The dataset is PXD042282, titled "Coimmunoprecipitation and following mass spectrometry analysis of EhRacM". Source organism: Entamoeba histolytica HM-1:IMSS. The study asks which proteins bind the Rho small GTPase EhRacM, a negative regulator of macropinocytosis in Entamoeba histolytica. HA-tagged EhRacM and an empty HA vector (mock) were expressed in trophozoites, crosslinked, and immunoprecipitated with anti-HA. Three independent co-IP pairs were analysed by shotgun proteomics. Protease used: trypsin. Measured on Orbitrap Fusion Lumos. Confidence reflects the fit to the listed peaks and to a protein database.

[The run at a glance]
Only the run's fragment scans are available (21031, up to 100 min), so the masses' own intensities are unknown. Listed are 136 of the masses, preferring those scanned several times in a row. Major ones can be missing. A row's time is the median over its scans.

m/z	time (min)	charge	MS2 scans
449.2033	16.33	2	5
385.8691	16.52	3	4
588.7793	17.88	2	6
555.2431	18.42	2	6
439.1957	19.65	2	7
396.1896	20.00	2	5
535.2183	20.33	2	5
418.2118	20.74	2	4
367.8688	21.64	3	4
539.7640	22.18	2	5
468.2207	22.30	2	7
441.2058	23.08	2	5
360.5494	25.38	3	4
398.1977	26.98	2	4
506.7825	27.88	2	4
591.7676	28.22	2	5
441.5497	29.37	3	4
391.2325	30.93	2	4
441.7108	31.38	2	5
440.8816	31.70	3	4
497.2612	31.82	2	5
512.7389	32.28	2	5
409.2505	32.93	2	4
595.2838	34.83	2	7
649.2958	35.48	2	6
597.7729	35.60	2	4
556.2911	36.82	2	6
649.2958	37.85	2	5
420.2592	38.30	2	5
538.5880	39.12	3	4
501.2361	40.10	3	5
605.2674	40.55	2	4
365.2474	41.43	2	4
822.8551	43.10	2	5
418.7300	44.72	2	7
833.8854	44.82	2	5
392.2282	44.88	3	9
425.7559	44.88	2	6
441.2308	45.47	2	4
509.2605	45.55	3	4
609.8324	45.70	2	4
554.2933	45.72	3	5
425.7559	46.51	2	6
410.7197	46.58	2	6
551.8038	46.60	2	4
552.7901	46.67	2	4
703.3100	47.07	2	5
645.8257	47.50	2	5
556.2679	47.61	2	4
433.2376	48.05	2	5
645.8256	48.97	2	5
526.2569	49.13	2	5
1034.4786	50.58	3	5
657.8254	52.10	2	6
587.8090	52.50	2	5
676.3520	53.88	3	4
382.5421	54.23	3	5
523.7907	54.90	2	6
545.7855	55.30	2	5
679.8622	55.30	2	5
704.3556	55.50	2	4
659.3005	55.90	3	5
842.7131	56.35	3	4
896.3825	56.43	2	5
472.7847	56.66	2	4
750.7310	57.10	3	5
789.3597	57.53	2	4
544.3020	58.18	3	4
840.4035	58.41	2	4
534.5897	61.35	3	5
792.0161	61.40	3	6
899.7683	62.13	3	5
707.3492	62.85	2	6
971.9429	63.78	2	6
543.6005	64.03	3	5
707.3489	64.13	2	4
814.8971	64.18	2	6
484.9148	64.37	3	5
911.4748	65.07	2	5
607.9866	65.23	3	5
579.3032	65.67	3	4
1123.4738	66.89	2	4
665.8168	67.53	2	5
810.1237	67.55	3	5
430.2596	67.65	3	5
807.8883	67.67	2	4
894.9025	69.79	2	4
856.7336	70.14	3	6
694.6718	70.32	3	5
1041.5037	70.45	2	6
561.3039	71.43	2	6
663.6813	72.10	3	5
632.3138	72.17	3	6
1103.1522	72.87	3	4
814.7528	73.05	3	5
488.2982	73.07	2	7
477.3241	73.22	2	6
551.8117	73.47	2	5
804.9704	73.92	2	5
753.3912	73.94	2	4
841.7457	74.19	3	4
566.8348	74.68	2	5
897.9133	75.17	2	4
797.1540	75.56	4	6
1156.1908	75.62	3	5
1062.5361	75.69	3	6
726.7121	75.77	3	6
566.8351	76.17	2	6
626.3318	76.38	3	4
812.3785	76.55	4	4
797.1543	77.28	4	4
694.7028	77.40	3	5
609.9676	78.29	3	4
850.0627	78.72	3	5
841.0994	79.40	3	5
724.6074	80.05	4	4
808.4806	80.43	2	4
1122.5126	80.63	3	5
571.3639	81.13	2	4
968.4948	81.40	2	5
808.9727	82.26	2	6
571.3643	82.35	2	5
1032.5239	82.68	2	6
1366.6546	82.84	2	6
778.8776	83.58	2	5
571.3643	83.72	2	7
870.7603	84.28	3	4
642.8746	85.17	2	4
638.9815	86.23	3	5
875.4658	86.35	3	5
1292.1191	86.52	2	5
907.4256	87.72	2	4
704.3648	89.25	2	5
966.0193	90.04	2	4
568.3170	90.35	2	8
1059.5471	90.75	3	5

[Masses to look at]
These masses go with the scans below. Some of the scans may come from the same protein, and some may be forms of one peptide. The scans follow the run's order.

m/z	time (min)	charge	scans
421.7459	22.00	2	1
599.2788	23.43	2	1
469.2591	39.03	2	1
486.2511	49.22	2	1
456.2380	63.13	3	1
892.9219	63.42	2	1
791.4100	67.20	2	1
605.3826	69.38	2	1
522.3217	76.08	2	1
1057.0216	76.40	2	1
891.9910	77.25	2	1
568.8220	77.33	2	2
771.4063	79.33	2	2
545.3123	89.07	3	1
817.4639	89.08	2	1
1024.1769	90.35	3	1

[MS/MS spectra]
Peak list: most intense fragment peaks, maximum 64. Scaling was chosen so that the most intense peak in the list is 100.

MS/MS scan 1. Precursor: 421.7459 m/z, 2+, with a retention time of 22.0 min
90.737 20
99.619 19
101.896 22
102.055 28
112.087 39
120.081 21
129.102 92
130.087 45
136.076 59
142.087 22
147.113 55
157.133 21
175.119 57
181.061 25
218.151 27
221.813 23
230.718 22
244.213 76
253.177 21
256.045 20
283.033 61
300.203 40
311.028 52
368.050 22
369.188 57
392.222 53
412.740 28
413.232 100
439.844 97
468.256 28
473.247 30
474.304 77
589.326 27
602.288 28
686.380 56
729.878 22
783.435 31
Matched peaks: 175.119 = y1; 474.304 = y4; 589.326 = y5; 686.380 = y6; 369.188 = b3; 468.256 = b4; 412.740 = precursor-H2O^2+; 413.232 = precursor-NH3^2+; 112.087 = R-NH3 immonium
Sequence: RPDVISR
Probability correct: 0.99
Alternative assignments: nothing close
From: cysteine--tRNA ligase (EHI_169700, C4M8V1)

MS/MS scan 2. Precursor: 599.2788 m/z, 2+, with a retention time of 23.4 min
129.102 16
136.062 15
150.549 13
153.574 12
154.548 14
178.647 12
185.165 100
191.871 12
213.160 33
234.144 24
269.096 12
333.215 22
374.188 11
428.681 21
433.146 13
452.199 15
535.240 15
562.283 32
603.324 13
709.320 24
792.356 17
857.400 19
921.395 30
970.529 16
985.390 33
Matched peaks: 234.144 = y2; 333.215 = y3; 562.283 = y6; 709.320 = y7; 428.681 = y8^2+; 985.390 = y9; 213.160 = b2; 129.102 = y1-H2O; 792.356 = y8-CH4SO; 921.395 = y9-CH4SO; 185.165 = a2
Sequence: IVEM(+15.99)M(+15.99)GGDVSK
Probability correct: 0.99
Alternative assignments: nothing close
From: Heat shock protein, putative (EHI_042860, B1N3X2)

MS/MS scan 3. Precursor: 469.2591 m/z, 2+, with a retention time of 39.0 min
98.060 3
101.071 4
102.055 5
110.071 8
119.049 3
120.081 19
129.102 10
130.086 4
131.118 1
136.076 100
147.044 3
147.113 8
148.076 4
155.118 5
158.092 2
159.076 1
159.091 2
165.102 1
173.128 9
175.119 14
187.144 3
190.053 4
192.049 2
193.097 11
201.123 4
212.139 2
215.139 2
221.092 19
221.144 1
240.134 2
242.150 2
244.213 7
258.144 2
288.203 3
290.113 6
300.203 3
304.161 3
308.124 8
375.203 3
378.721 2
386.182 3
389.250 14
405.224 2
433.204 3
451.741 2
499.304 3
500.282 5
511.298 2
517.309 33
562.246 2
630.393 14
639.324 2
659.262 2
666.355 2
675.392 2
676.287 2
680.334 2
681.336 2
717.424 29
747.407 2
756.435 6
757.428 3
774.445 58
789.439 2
Matched peaks: 175.119 = y1; 288.203 = y2; 389.250 = y3; 517.309 = y4; 630.393 = y5; 717.424 = y6; 774.445 = y7; 221.092 = b2; 308.124 = b3; 158.092 = y1-NH3; 500.282 = y4-NH3; 756.435 = y7-H2O; 378.721 = y7-H2O^2+; 290.113 = b3-H2O; 193.097 = a2; 173.128 = int SI-CO; 187.144 = int TI-CO; 201.123 = int SI; 215.139 = int TI; 240.134 = int GSI-H2O; 242.150 = int IQ; 258.144 = int GSI; 101.071 = Q immonium; 136.076 = Y immonium
Sequence: YGSIQTIR
Probability correct: 0.99
Alternative assignments: nothing close
From: Autophagy protein 5 (EHI_022880, C4LUK1)

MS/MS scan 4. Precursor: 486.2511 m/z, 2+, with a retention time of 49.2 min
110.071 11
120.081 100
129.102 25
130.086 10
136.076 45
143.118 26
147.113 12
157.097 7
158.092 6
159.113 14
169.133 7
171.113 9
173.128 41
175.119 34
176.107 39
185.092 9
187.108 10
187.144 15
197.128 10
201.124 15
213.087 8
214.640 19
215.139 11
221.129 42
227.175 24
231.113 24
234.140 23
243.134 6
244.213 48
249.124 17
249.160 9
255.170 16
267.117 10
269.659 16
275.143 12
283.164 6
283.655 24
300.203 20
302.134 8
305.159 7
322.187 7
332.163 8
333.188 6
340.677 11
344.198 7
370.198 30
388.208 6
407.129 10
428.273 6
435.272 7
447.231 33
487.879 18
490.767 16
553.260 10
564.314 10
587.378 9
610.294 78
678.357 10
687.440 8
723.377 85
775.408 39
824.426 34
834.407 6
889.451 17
Matched peaks: 175.119 = y1; 333.188 = y3; 447.231 = y4; 610.294 = y5; 723.377 = y6; 824.426 = y7; 249.124 = b2; 158.092 = y1-NH3; 231.113 = b2-H2O; 344.198 = b3-H2O; 221.129 = a2; 187.144 = int TL-CO; 197.128 = int TL-H2O; 215.139 = int TL; 120.081 = F immonium; 136.076 = Y immonium
Sequence: FTLYNASR
Probability correct: 0.99
Alternative assignments: nothing close
From: Autophagy protein 5 (EHI_022880, C4LUK1)

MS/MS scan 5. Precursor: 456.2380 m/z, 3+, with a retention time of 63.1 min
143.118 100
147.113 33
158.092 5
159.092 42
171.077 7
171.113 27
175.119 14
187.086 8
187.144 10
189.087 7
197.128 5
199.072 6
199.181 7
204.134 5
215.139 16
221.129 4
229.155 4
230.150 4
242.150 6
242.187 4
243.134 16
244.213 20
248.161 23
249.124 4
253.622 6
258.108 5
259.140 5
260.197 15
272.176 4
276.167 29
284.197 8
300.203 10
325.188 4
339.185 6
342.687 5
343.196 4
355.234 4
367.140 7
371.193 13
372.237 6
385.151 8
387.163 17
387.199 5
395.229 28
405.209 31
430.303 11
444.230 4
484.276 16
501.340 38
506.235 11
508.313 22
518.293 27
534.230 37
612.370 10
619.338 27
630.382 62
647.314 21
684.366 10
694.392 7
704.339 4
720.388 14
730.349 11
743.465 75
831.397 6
Matched peaks: 175.119 = y1; 276.167 = y2; 405.209 = y3; 518.293 = y4; 619.338 = y5; 720.388 = y6; 387.163 = b3; 534.230 = b4; 647.314 = b5; 158.092 = y1-NH3; 259.140 = y2-NH3; 387.199 = y3-H2O; 730.349 = b6-H2O; 831.397 = b7-H2O; 506.235 = a4
Sequence: DRDFLTTLETR
Probability correct: 0.99
Alternative assignments: nothing close
From: cysteine--tRNA ligase (EHI_169700, C4M8V1)

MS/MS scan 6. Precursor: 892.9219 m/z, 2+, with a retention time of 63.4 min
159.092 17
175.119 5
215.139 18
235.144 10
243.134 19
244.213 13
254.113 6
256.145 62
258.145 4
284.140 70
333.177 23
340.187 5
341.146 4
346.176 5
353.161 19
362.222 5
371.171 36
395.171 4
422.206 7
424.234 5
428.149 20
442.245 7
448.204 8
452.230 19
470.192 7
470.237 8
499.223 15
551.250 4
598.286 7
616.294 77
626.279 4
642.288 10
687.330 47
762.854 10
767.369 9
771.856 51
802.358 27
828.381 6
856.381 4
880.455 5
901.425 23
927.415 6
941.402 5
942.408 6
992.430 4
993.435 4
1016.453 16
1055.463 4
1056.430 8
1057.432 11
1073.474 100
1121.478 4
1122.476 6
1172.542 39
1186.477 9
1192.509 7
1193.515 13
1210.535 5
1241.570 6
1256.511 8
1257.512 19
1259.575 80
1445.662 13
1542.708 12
Matched peaks: 333.177 = y3; 448.204 = y4; 616.294 = y6; 687.330 = y7; 802.358 = y8; 901.425 = y9; 1016.453 = y10; 1073.474 = y11; 1172.542 = y12; 1259.575 = y13; 1445.662 = y14; 1542.708 = y15; 771.856 = y15^2+; 243.134 = b2; 340.187 = b3; 258.145 = y2-H2O; 598.286 = y6-H2O; 1055.463 = y11-H2O; 1241.570 = y13-H2O; 762.854 = y15-H2O^2+; 215.139 = a2; 256.145 = int PW-CO; 284.140 = int PW; 341.146 = int PADG; 353.161 = int PWS-H2O; 371.171 = int PWS; 470.192 = int PADGE; 470.237 = int PWSV; 642.288 = int PWSVGD; 159.092 = W immonium
Sequence: LEPWSVGDVDAPADGEK
Probability correct: 0.99
Alternative assignments: nothing close
From: cysteine--tRNA ligase (EHI_169700, C4M8V1)

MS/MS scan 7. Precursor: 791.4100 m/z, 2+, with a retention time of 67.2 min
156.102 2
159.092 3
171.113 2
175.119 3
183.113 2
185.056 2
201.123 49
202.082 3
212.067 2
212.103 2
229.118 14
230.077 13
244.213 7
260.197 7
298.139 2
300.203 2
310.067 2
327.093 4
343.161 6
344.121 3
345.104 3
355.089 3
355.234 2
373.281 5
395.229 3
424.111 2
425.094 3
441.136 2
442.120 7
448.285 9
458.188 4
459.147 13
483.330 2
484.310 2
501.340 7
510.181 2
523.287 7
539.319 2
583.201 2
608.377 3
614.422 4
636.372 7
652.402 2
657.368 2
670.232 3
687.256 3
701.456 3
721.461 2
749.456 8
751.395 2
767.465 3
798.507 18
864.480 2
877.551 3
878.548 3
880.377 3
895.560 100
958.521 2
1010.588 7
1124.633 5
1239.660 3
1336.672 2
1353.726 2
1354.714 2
Matched peaks: 260.197 = y2; 373.281 = y3; 501.340 = y4; 614.422 = y5; 701.456 = y6; 798.507 = y7; 895.560 = y8; 448.285 = y8^2+; 1010.588 = y9; 1124.633 = y10; 1239.660 = y11; 229.118 = b2; 343.161 = b3; 458.188 = b4; 687.256 = b6; 483.330 = y4-H2O; 484.310 = y4-NH3; 877.551 = y8-H2O; 1336.672 = y12-NH3; 670.232 = b6-NH3; 201.123 = a2; 202.082 = int ND-CO; 230.077 = int ND; 344.121 = int NDN; 345.104 = int DND; 355.234 = int LQL; 395.229 = int PPSL; 459.147 = int NDND; 523.287 = int PPSLQ; 539.319 = int PSLQL; 636.372 = int PPSLQL; 652.402 = int PSLQLL; 878.548 = y8-H2O M+1
Sequence: DINDNDPPSLQLLK
Probability correct: 0.99
Alternative assignments: nothing close
From: Autophagy protein 5 (EHI_022880, C4LUK1)

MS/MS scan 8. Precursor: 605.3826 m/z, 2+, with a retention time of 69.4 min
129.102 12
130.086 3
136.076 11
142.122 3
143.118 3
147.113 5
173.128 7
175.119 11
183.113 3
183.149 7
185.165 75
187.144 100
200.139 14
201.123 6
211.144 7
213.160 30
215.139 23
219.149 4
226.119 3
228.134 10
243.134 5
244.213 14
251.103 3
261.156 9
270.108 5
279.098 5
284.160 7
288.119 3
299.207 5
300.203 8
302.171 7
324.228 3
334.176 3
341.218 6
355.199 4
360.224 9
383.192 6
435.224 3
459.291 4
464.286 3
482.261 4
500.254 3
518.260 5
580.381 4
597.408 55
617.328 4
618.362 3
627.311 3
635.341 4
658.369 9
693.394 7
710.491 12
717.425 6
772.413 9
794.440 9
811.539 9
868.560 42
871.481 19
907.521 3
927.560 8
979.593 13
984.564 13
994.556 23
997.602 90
Matched peaks: 175.119 = y1; 597.408 = y5; 299.207 = y5^2+; 710.491 = y6; 811.539 = y7; 868.560 = y8; 997.602 = y9; 213.160 = b2; 580.381 = y5-NH3; 979.593 = y9-H2O; 482.261 = b5-H2O; 185.165 = a2; 183.149 = int IP-CO; 187.144 = int TI-CO; 211.144 = int IP; 215.139 = int TI; 243.134 = int IE; 270.108 = int EGT-H2O; 288.119 = int EGT; 324.228 = int IPL
Sequence: VIEGTIPLIVR
Probability correct: 0.99
Alternative assignments: nothing close
From: Autophagy protein 5 (EHI_022880, C4LUK1)
Likely interfering peptide: NLIVNPLLC(+57.02)R (2+), giving 228.134 = b2; 341.218 = b3; 658.369 = y5; 772.413 = y6; 871.481 = y7; 984.564 = y8

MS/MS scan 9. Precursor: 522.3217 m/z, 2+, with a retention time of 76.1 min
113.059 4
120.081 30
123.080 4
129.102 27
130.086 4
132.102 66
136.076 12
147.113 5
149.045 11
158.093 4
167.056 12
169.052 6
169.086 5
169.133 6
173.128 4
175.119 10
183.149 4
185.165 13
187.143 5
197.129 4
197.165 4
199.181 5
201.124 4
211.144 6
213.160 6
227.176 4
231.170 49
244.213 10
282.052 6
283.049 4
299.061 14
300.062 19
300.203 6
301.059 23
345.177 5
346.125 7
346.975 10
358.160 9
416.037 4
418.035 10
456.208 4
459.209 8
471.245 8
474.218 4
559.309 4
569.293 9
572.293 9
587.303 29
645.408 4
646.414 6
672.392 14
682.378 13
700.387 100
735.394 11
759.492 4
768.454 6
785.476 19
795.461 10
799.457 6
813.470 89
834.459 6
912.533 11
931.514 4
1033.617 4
Matched peaks: 132.102 = y1; 231.170 = y2; 345.177 = b3; 474.218 = b4; 587.303 = b5; 700.387 = b6; 813.470 = b7; 912.533 = b8; 213.160 = y2-H2O; 456.208 = b4-H2O; 569.293 = b5-H2O; 682.378 = b6-H2O; 795.461 = b7-H2O; 559.309 = a5; 672.392 = a6; 785.476 = a7; 199.181 = int LL-CO; 227.176 = int LL; 346.125 = int TDE; 358.160 = int DEL; 459.209 = int TDEL; 471.245 = int DELL
Sequence: KTDELLIVI
Probability correct: 0.99
Alternative assignments: nothing close
From: Autophagy protein 5 (EHI_022880, C4LUK1)

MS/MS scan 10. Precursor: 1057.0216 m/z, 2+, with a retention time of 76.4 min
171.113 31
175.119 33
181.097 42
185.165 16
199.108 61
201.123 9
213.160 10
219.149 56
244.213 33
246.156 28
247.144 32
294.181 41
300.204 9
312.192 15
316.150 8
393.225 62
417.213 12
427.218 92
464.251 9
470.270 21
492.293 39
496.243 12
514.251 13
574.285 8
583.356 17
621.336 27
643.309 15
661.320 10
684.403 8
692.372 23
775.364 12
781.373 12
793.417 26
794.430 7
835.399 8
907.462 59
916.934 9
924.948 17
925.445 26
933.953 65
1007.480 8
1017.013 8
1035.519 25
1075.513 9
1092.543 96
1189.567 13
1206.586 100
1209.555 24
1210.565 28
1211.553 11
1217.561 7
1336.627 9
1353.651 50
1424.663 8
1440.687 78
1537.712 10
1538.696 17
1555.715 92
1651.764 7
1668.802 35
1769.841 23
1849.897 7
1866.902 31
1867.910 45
Matched peaks: 175.119 = y1; 246.156 = y2; 393.225 = y3; 492.293 = y4; 621.336 = y5; 692.372 = y6; 793.417 = y7; 1035.519 = y9; 1092.543 = y10; 1353.651 = y12; 1440.687 = y13; 1555.715 = y14; 1668.802 = y15; 1769.841 = y16; 1866.902 = y17; 933.953 = y17^2+; 1007.480 = y18^2+; 247.144 = b2; 907.462 = b8; 1206.586 = b11; 1075.513 = y10-NH3; 1336.627 = y12-NH3; 1537.712 = y14-H2O; 1538.696 = y14-NH3; 1651.764 = y15-NH3; 924.948 = y17-H2O^2+; 925.445 = y17-NH3^2+; 1189.567 = b11-NH3; 1849.897 = b17-H2O; 219.149 = a2; 171.113 = int PT-CO; 181.097 = int PT-H2O; 199.108 = int PT; 294.181 = int PTL-H2O; 312.192 = int PTL; 316.150 = int LDS; 427.218 = int PTLD; 514.251 = int PTLDS; 661.320 = int PTLDSF; 1867.910 = y17 M+1
Sequence: VFPTLDSFNGQNTAEVFAR
Probability correct: 0.99
Alternative assignments: nothing close
From: cysteine--tRNA ligase (EHI_169700, C4M8V1)

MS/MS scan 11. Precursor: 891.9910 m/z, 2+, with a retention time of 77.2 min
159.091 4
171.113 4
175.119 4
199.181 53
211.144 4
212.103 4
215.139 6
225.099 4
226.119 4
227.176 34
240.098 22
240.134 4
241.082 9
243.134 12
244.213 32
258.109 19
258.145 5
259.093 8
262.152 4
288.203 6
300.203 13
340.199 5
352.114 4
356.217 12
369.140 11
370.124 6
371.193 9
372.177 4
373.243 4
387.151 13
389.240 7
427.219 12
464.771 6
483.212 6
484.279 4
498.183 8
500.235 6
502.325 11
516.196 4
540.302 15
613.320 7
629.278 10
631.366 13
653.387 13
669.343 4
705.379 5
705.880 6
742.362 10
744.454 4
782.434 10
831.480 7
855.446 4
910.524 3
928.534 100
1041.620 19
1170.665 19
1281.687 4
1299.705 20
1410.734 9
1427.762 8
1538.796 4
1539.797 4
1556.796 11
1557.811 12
Matched peaks: 389.240 = y3; 502.325 = y4; 631.366 = y5; 744.454 = y6; 831.480 = y7; 928.534 = y8; 464.771 = y8^2+; 1041.620 = y9; 1170.665 = y10; 1299.705 = y11; 1427.762 = y12; 1556.796 = y13; 227.176 = b2; 356.217 = b3; 484.279 = b4; 613.320 = b5; 742.362 = b6; 855.446 = b7; 258.145 = y2-H2O; 910.524 = y8-H2O; 1281.687 = y11-H2O; 1410.734 = y12-NH3; 705.379 = y12-H2O^2+; 1538.796 = y13-H2O; 199.181 = a2; 211.144 = int LP; 215.139 = int IE-CO; 240.098 = int EQ-H2O; 241.082 = int EE-H2O; 243.134 = int IE; 258.109 = int EQ; 259.093 = int EE; 369.140 = int EQE-H2O; 371.193 = int IEQ; 372.177 = int EEL; 387.151 = int EQE; 427.219 = int ELPS; 500.235 = int IEQE; 516.196 = int EQEE; 540.302 = int PSLEL; 653.387 = int PSLELL; 705.880 = y12-H2O^2+ M+1; 1539.797 = y13-H2O M+1; 1557.811 = y13 M+1
Sequence: IIEQEELPSLELLEK
Probability correct: 0.99
Alternative assignments: nothing close
From: Patatin-like phospholipase, putative (EHI_014360, C4LXS2)

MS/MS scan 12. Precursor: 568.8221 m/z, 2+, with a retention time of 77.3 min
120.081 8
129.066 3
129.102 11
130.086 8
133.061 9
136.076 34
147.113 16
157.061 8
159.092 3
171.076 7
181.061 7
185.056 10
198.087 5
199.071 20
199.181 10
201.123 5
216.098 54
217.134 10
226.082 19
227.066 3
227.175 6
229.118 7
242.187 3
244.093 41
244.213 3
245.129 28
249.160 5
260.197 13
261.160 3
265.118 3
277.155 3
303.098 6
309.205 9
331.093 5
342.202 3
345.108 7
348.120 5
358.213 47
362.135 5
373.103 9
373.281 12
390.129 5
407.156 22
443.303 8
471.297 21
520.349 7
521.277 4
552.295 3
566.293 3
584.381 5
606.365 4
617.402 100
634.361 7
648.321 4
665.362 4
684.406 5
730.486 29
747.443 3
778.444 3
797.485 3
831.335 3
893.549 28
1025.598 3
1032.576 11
Matched peaks: 147.113 = y1; 260.197 = y2; 373.281 = y3; 520.349 = y4; 617.402 = y5; 309.205 = y5^2+; 730.486 = y6; 893.549 = y7; 244.093 = b2; 407.156 = b3; 129.102 = y1-H2O; 130.086 = y1-NH3; 242.187 = y2-H2O; 226.082 = b2-H2O; 227.066 = b2-NH3; 390.129 = b3-NH3; 216.098 = a2; 199.181 = int LL-CO; 217.134 = int PF-CO; 227.175 = int LL; 245.129 = int PF; 249.160 = int YL-CO; 261.160 = int FL; 277.155 = int YL; 358.213 = int LPF; 471.297 = int LPFL; 521.277 = int YLPF; 120.081 = F immonium; 136.076 = Y immonium
Sequence: NEYLPFLLK
Probability correct: 0.99
Alternative assignments: nothing close
From: Autophagy protein 5 (EHI_022880, C4LUK1)

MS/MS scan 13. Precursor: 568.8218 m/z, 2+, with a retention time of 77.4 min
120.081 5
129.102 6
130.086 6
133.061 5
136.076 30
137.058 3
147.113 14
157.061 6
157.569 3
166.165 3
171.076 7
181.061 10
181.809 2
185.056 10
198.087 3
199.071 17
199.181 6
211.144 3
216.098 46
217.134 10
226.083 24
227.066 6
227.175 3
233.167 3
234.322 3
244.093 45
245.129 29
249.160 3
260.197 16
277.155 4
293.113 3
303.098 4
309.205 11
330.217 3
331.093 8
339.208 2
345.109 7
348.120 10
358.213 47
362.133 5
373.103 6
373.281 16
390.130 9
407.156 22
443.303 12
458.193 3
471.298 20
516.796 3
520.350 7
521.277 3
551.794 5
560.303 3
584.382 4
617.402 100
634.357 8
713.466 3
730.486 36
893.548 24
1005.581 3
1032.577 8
Same precursor as scan 12 and at about the same time. The peaks in common include that scan's y1, y2, y3, y4, y5, y5^2+, y6 and y7.
Matched peaks: 147.113 = y1; 260.197 = y2; 373.281 = y3; 520.350 = y4; 617.402 = y5; 309.205 = y5^2+; 730.486 = y6; 893.548 = y7; 244.093 = b2; 407.156 = b3; 129.102 = y1-H2O; 130.086 = y1-NH3; 713.466 = y6-NH3; 226.083 = b2-H2O; 227.066 = b2-NH3; 390.130 = b3-NH3; 216.098 = a2; 560.303 = precursor-NH3^2+; 199.181 = int LL-CO; 211.144 = int LP; 217.134 = int PF-CO; 227.175 = int LL; 245.129 = int PF; 249.160 = int YL-CO; 277.155 = int YL; 293.113 = int EY; 358.213 = int LPF; 471.298 = int LPFL; 521.277 = int YLPF; 120.081 = F immonium; 136.076 = Y immonium
Sequence: NEYLPFLLK
Probability correct: 0.99
Alternative assignments: nothing close
From: Autophagy protein 5 (EHI_022880, C4LUK1)

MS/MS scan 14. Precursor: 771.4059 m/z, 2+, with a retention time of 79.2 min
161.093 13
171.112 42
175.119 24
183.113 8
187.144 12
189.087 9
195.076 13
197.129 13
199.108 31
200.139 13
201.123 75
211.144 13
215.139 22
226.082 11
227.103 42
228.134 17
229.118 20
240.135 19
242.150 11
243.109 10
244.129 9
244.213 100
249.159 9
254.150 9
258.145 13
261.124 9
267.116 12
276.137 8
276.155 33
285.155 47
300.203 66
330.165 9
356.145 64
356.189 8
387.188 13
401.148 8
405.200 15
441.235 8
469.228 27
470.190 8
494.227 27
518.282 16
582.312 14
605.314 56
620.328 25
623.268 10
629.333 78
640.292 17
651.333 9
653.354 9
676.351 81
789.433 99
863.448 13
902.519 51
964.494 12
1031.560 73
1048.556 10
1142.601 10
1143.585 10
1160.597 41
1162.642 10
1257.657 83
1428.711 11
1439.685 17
Matched peaks: 276.155 = y2; 405.200 = y3; 518.282 = y4; 605.314 = y5; 676.351 = y6; 789.433 = y7; 902.519 = y8; 1031.560 = y9; 1160.597 = y10; 1257.657 = y11; 629.333 = y11^2+; 1428.711 = y13; 171.112 = b2; 285.155 = b3; 640.292 = b6; 258.145 = y2-H2O; 387.188 = y3-H2O; 1142.601 = y10-H2O; 1143.585 = y10-NH3; 620.328 = y11-H2O^2+; 494.227 = b5-NH3; 623.268 = b6-NH3; 183.113 = int SI-H2O; 199.108 = int PE-CO; 201.123 = int SI; 227.103 = int PE; 330.165 = int SIE; 356.145 = int PEE; 469.228 = int PEEI; 470.190 = int NPEE; 582.312 = int PEEIL; 653.354 = int PEEILA
Sequence: LGNPEEILASIEEK
Probability correct: 0.99
Alternative assignments: nothing close
From: cysteine--tRNA ligase (EHI_169700, C4M8V1)

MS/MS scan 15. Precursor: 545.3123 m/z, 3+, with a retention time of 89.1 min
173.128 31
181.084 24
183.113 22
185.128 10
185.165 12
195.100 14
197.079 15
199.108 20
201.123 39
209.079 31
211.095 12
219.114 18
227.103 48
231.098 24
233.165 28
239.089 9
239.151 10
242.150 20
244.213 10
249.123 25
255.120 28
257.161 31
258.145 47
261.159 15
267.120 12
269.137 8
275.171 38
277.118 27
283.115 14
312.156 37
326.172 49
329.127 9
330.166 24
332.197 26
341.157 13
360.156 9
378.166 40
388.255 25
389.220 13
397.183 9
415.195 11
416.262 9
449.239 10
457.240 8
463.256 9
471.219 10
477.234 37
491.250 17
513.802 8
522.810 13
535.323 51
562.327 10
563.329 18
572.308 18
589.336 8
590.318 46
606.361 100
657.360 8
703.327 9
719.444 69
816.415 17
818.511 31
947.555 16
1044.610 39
Matched peaks: 275.171 = y2; 388.255 = y3; 535.323 = y4; 606.361 = y5; 719.444 = y6; 818.511 = y7; 947.555 = y8; 1044.610 = y9; 522.810 = y9^2+; 201.123 = b2; 330.166 = b3; 477.234 = b4; 590.318 = b5; 816.415 = b7; 257.161 = y2-H2O; 258.145 = y2-NH3; 589.336 = y5-NH3; 513.802 = y9-H2O^2+; 183.113 = b2-H2O; 312.156 = b3-H2O; 572.308 = b5-H2O; 173.128 = a2; 449.239 = a4; 562.327 = a5; 185.128 = int IA; 199.108 = int PE-CO; 219.114 = int AF; 227.103 = int PE; 231.098 = int TE; 233.165 = int FI-CO; 242.150 = int IQ; 249.123 = int EF-CO; 261.159 = int FI; 277.118 = int EF; 326.172 = int PEV; 332.197 = int IAF; 360.156 = int TEF-H2O; 378.166 = int TEF; 389.220 = int FIQ; 491.250 = int TEFI; 657.360 = int PEVIAF
Sequence: VTEFIPEVIAFIQK
Probability correct: 0.99
Alternative assignments: nothing close
From: cysteine--tRNA ligase (EHI_169700, C4M8V1)

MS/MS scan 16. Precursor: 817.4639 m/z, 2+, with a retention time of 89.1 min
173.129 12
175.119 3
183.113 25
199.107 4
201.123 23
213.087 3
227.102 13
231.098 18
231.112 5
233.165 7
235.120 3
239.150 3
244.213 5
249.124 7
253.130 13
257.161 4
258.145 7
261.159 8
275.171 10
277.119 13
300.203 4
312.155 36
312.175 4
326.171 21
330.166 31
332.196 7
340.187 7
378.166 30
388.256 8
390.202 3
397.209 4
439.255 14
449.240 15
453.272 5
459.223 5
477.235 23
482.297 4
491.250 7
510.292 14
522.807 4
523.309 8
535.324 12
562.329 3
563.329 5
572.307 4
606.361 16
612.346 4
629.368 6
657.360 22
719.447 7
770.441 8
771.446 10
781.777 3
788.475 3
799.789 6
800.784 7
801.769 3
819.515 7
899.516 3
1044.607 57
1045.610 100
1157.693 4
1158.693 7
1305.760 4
The same neutral mass as scan 15, in a different charge state and at about the same time. Recurring here: scan 15's b4, y2, y3, y4, y5, y6, y9 and y9^2+.
Matched peaks: 275.171 = y2; 388.256 = y3; 535.324 = y4; 606.361 = y5; 719.447 = y6; 1044.607 = y9; 522.807 = y9^2+; 1157.693 = y10; 201.123 = b2; 330.166 = b3; 477.235 = b4; 257.161 = y2-H2O; 258.145 = y2-NH3; 183.113 = b2-H2O; 312.155 = b3-H2O; 459.223 = b4-H2O; 572.307 = b5-H2O; 173.129 = a2; 449.240 = a4; 326.171 = int PEV; 332.196 = int IAF; 340.187 = int IPE; 378.166 = int TEF; 390.202 = int EFI; 439.255 = int IPEV; 491.250 = int TEFI; 510.292 = int PEVIA; 657.360 = int PEVIAF
Sequence: VTEFIPEVIAFIQK
Probability correct: 0.99
Alternative assignments: nothing close
From: cysteine--tRNA ligase (EHI_169700, C4M8V1)

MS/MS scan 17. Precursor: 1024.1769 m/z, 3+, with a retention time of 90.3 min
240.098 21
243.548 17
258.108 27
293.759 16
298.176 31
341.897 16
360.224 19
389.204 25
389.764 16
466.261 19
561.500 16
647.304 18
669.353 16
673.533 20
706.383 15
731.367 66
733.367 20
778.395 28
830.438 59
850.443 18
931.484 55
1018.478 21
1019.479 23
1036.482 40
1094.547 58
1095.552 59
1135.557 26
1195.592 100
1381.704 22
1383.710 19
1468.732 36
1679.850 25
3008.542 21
Matched peaks: 360.224 = y3; 731.367 = y6; 830.438 = y7; 931.484 = y8; 1094.547 = y9; 1195.592 = y10; 1381.704 = y12; 1468.732 = y13; 389.204 = b4; 778.395 = b7; 1036.482 = b9; 1135.557 = b10; 647.304 = b6-H2O; 1018.478 = b9-H2O; 240.098 = int EQ-H2O; 258.108 = int EQ; 298.176 = int PIS; 1019.479 = b9-H2O M+1; 1095.552 = y9 M+1
Sequence: SSLTEFLEEVEQPISSVTYTVNEQNVK
Probability correct: 0.90
Alternative assignments: nothing close
From: Autophagy protein 5 (EHI_022880, C4LUK1)

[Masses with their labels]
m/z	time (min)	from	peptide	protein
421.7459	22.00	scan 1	RPDVISR	cysteine--tRNA ligase (C4M8V1)
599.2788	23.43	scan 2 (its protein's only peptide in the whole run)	IVEM(+15.99)M(+15.99)GGDVSK	Heat shock protein, putative (B1N3X2) (rests on one peptide)
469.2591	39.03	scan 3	YGSIQTIR	Autophagy protein 5 (C4LUK1)
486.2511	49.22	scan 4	FTLYNASR	Autophagy protein 5 (C4LUK1)
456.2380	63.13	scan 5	DRDFLTTLETR	cysteine--tRNA ligase (C4M8V1)
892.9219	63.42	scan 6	LEPWSVGDVDAPADGEK	cysteine--tRNA ligase (C4M8V1)
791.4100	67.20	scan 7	DINDNDPPSLQLLK	Autophagy protein 5 (C4LUK1)
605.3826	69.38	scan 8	VIEGTIPLIVR	Autophagy protein 5 (C4LUK1)
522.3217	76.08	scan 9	KTDELLIVI	Autophagy protein 5 (C4LUK1)
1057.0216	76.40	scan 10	VFPTLDSFNGQNTAEVFAR	cysteine--tRNA ligase (C4M8V1)
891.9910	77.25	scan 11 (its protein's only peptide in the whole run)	IIEQEELPSLELLEK	Patatin-like phospholipase, putative (C4LXS2) (rests on one peptide)
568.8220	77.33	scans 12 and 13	NEYLPFLLK	Autophagy protein 5 (C4LUK1)
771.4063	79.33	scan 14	LGNPEEILASIEEK	cysteine--tRNA ligase (C4M8V1)
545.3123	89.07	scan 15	VTEFIPEVIAFIQK	cysteine--tRNA ligase (C4M8V1)
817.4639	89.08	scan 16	VTEFIPEVIAFIQK	cysteine--tRNA ligase (C4M8V1)
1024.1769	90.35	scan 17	SSLTEFLEEVEQPISSVTYTVNEQNVK	Autophagy protein 5 (C4LUK1)

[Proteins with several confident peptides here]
- Scans 1, 5, 6, 10, 14, 15 and 16: 6 peptides of cysteine--tRNA ligase (EHI_169700, C4M8V1). These scans cover residues 142-160, 208-228, 259-275, 445-455 and 578-591 of its 701 residues.
- Scans 3, 4, 7, 8, 9, 12, 13 and 17: 7 peptides of Autophagy protein 5 (EHI_022880, C4LUK1). These scans cover residues 18-28, 37-80, 137-144, 222-235 and 280-288 of its 288 residues.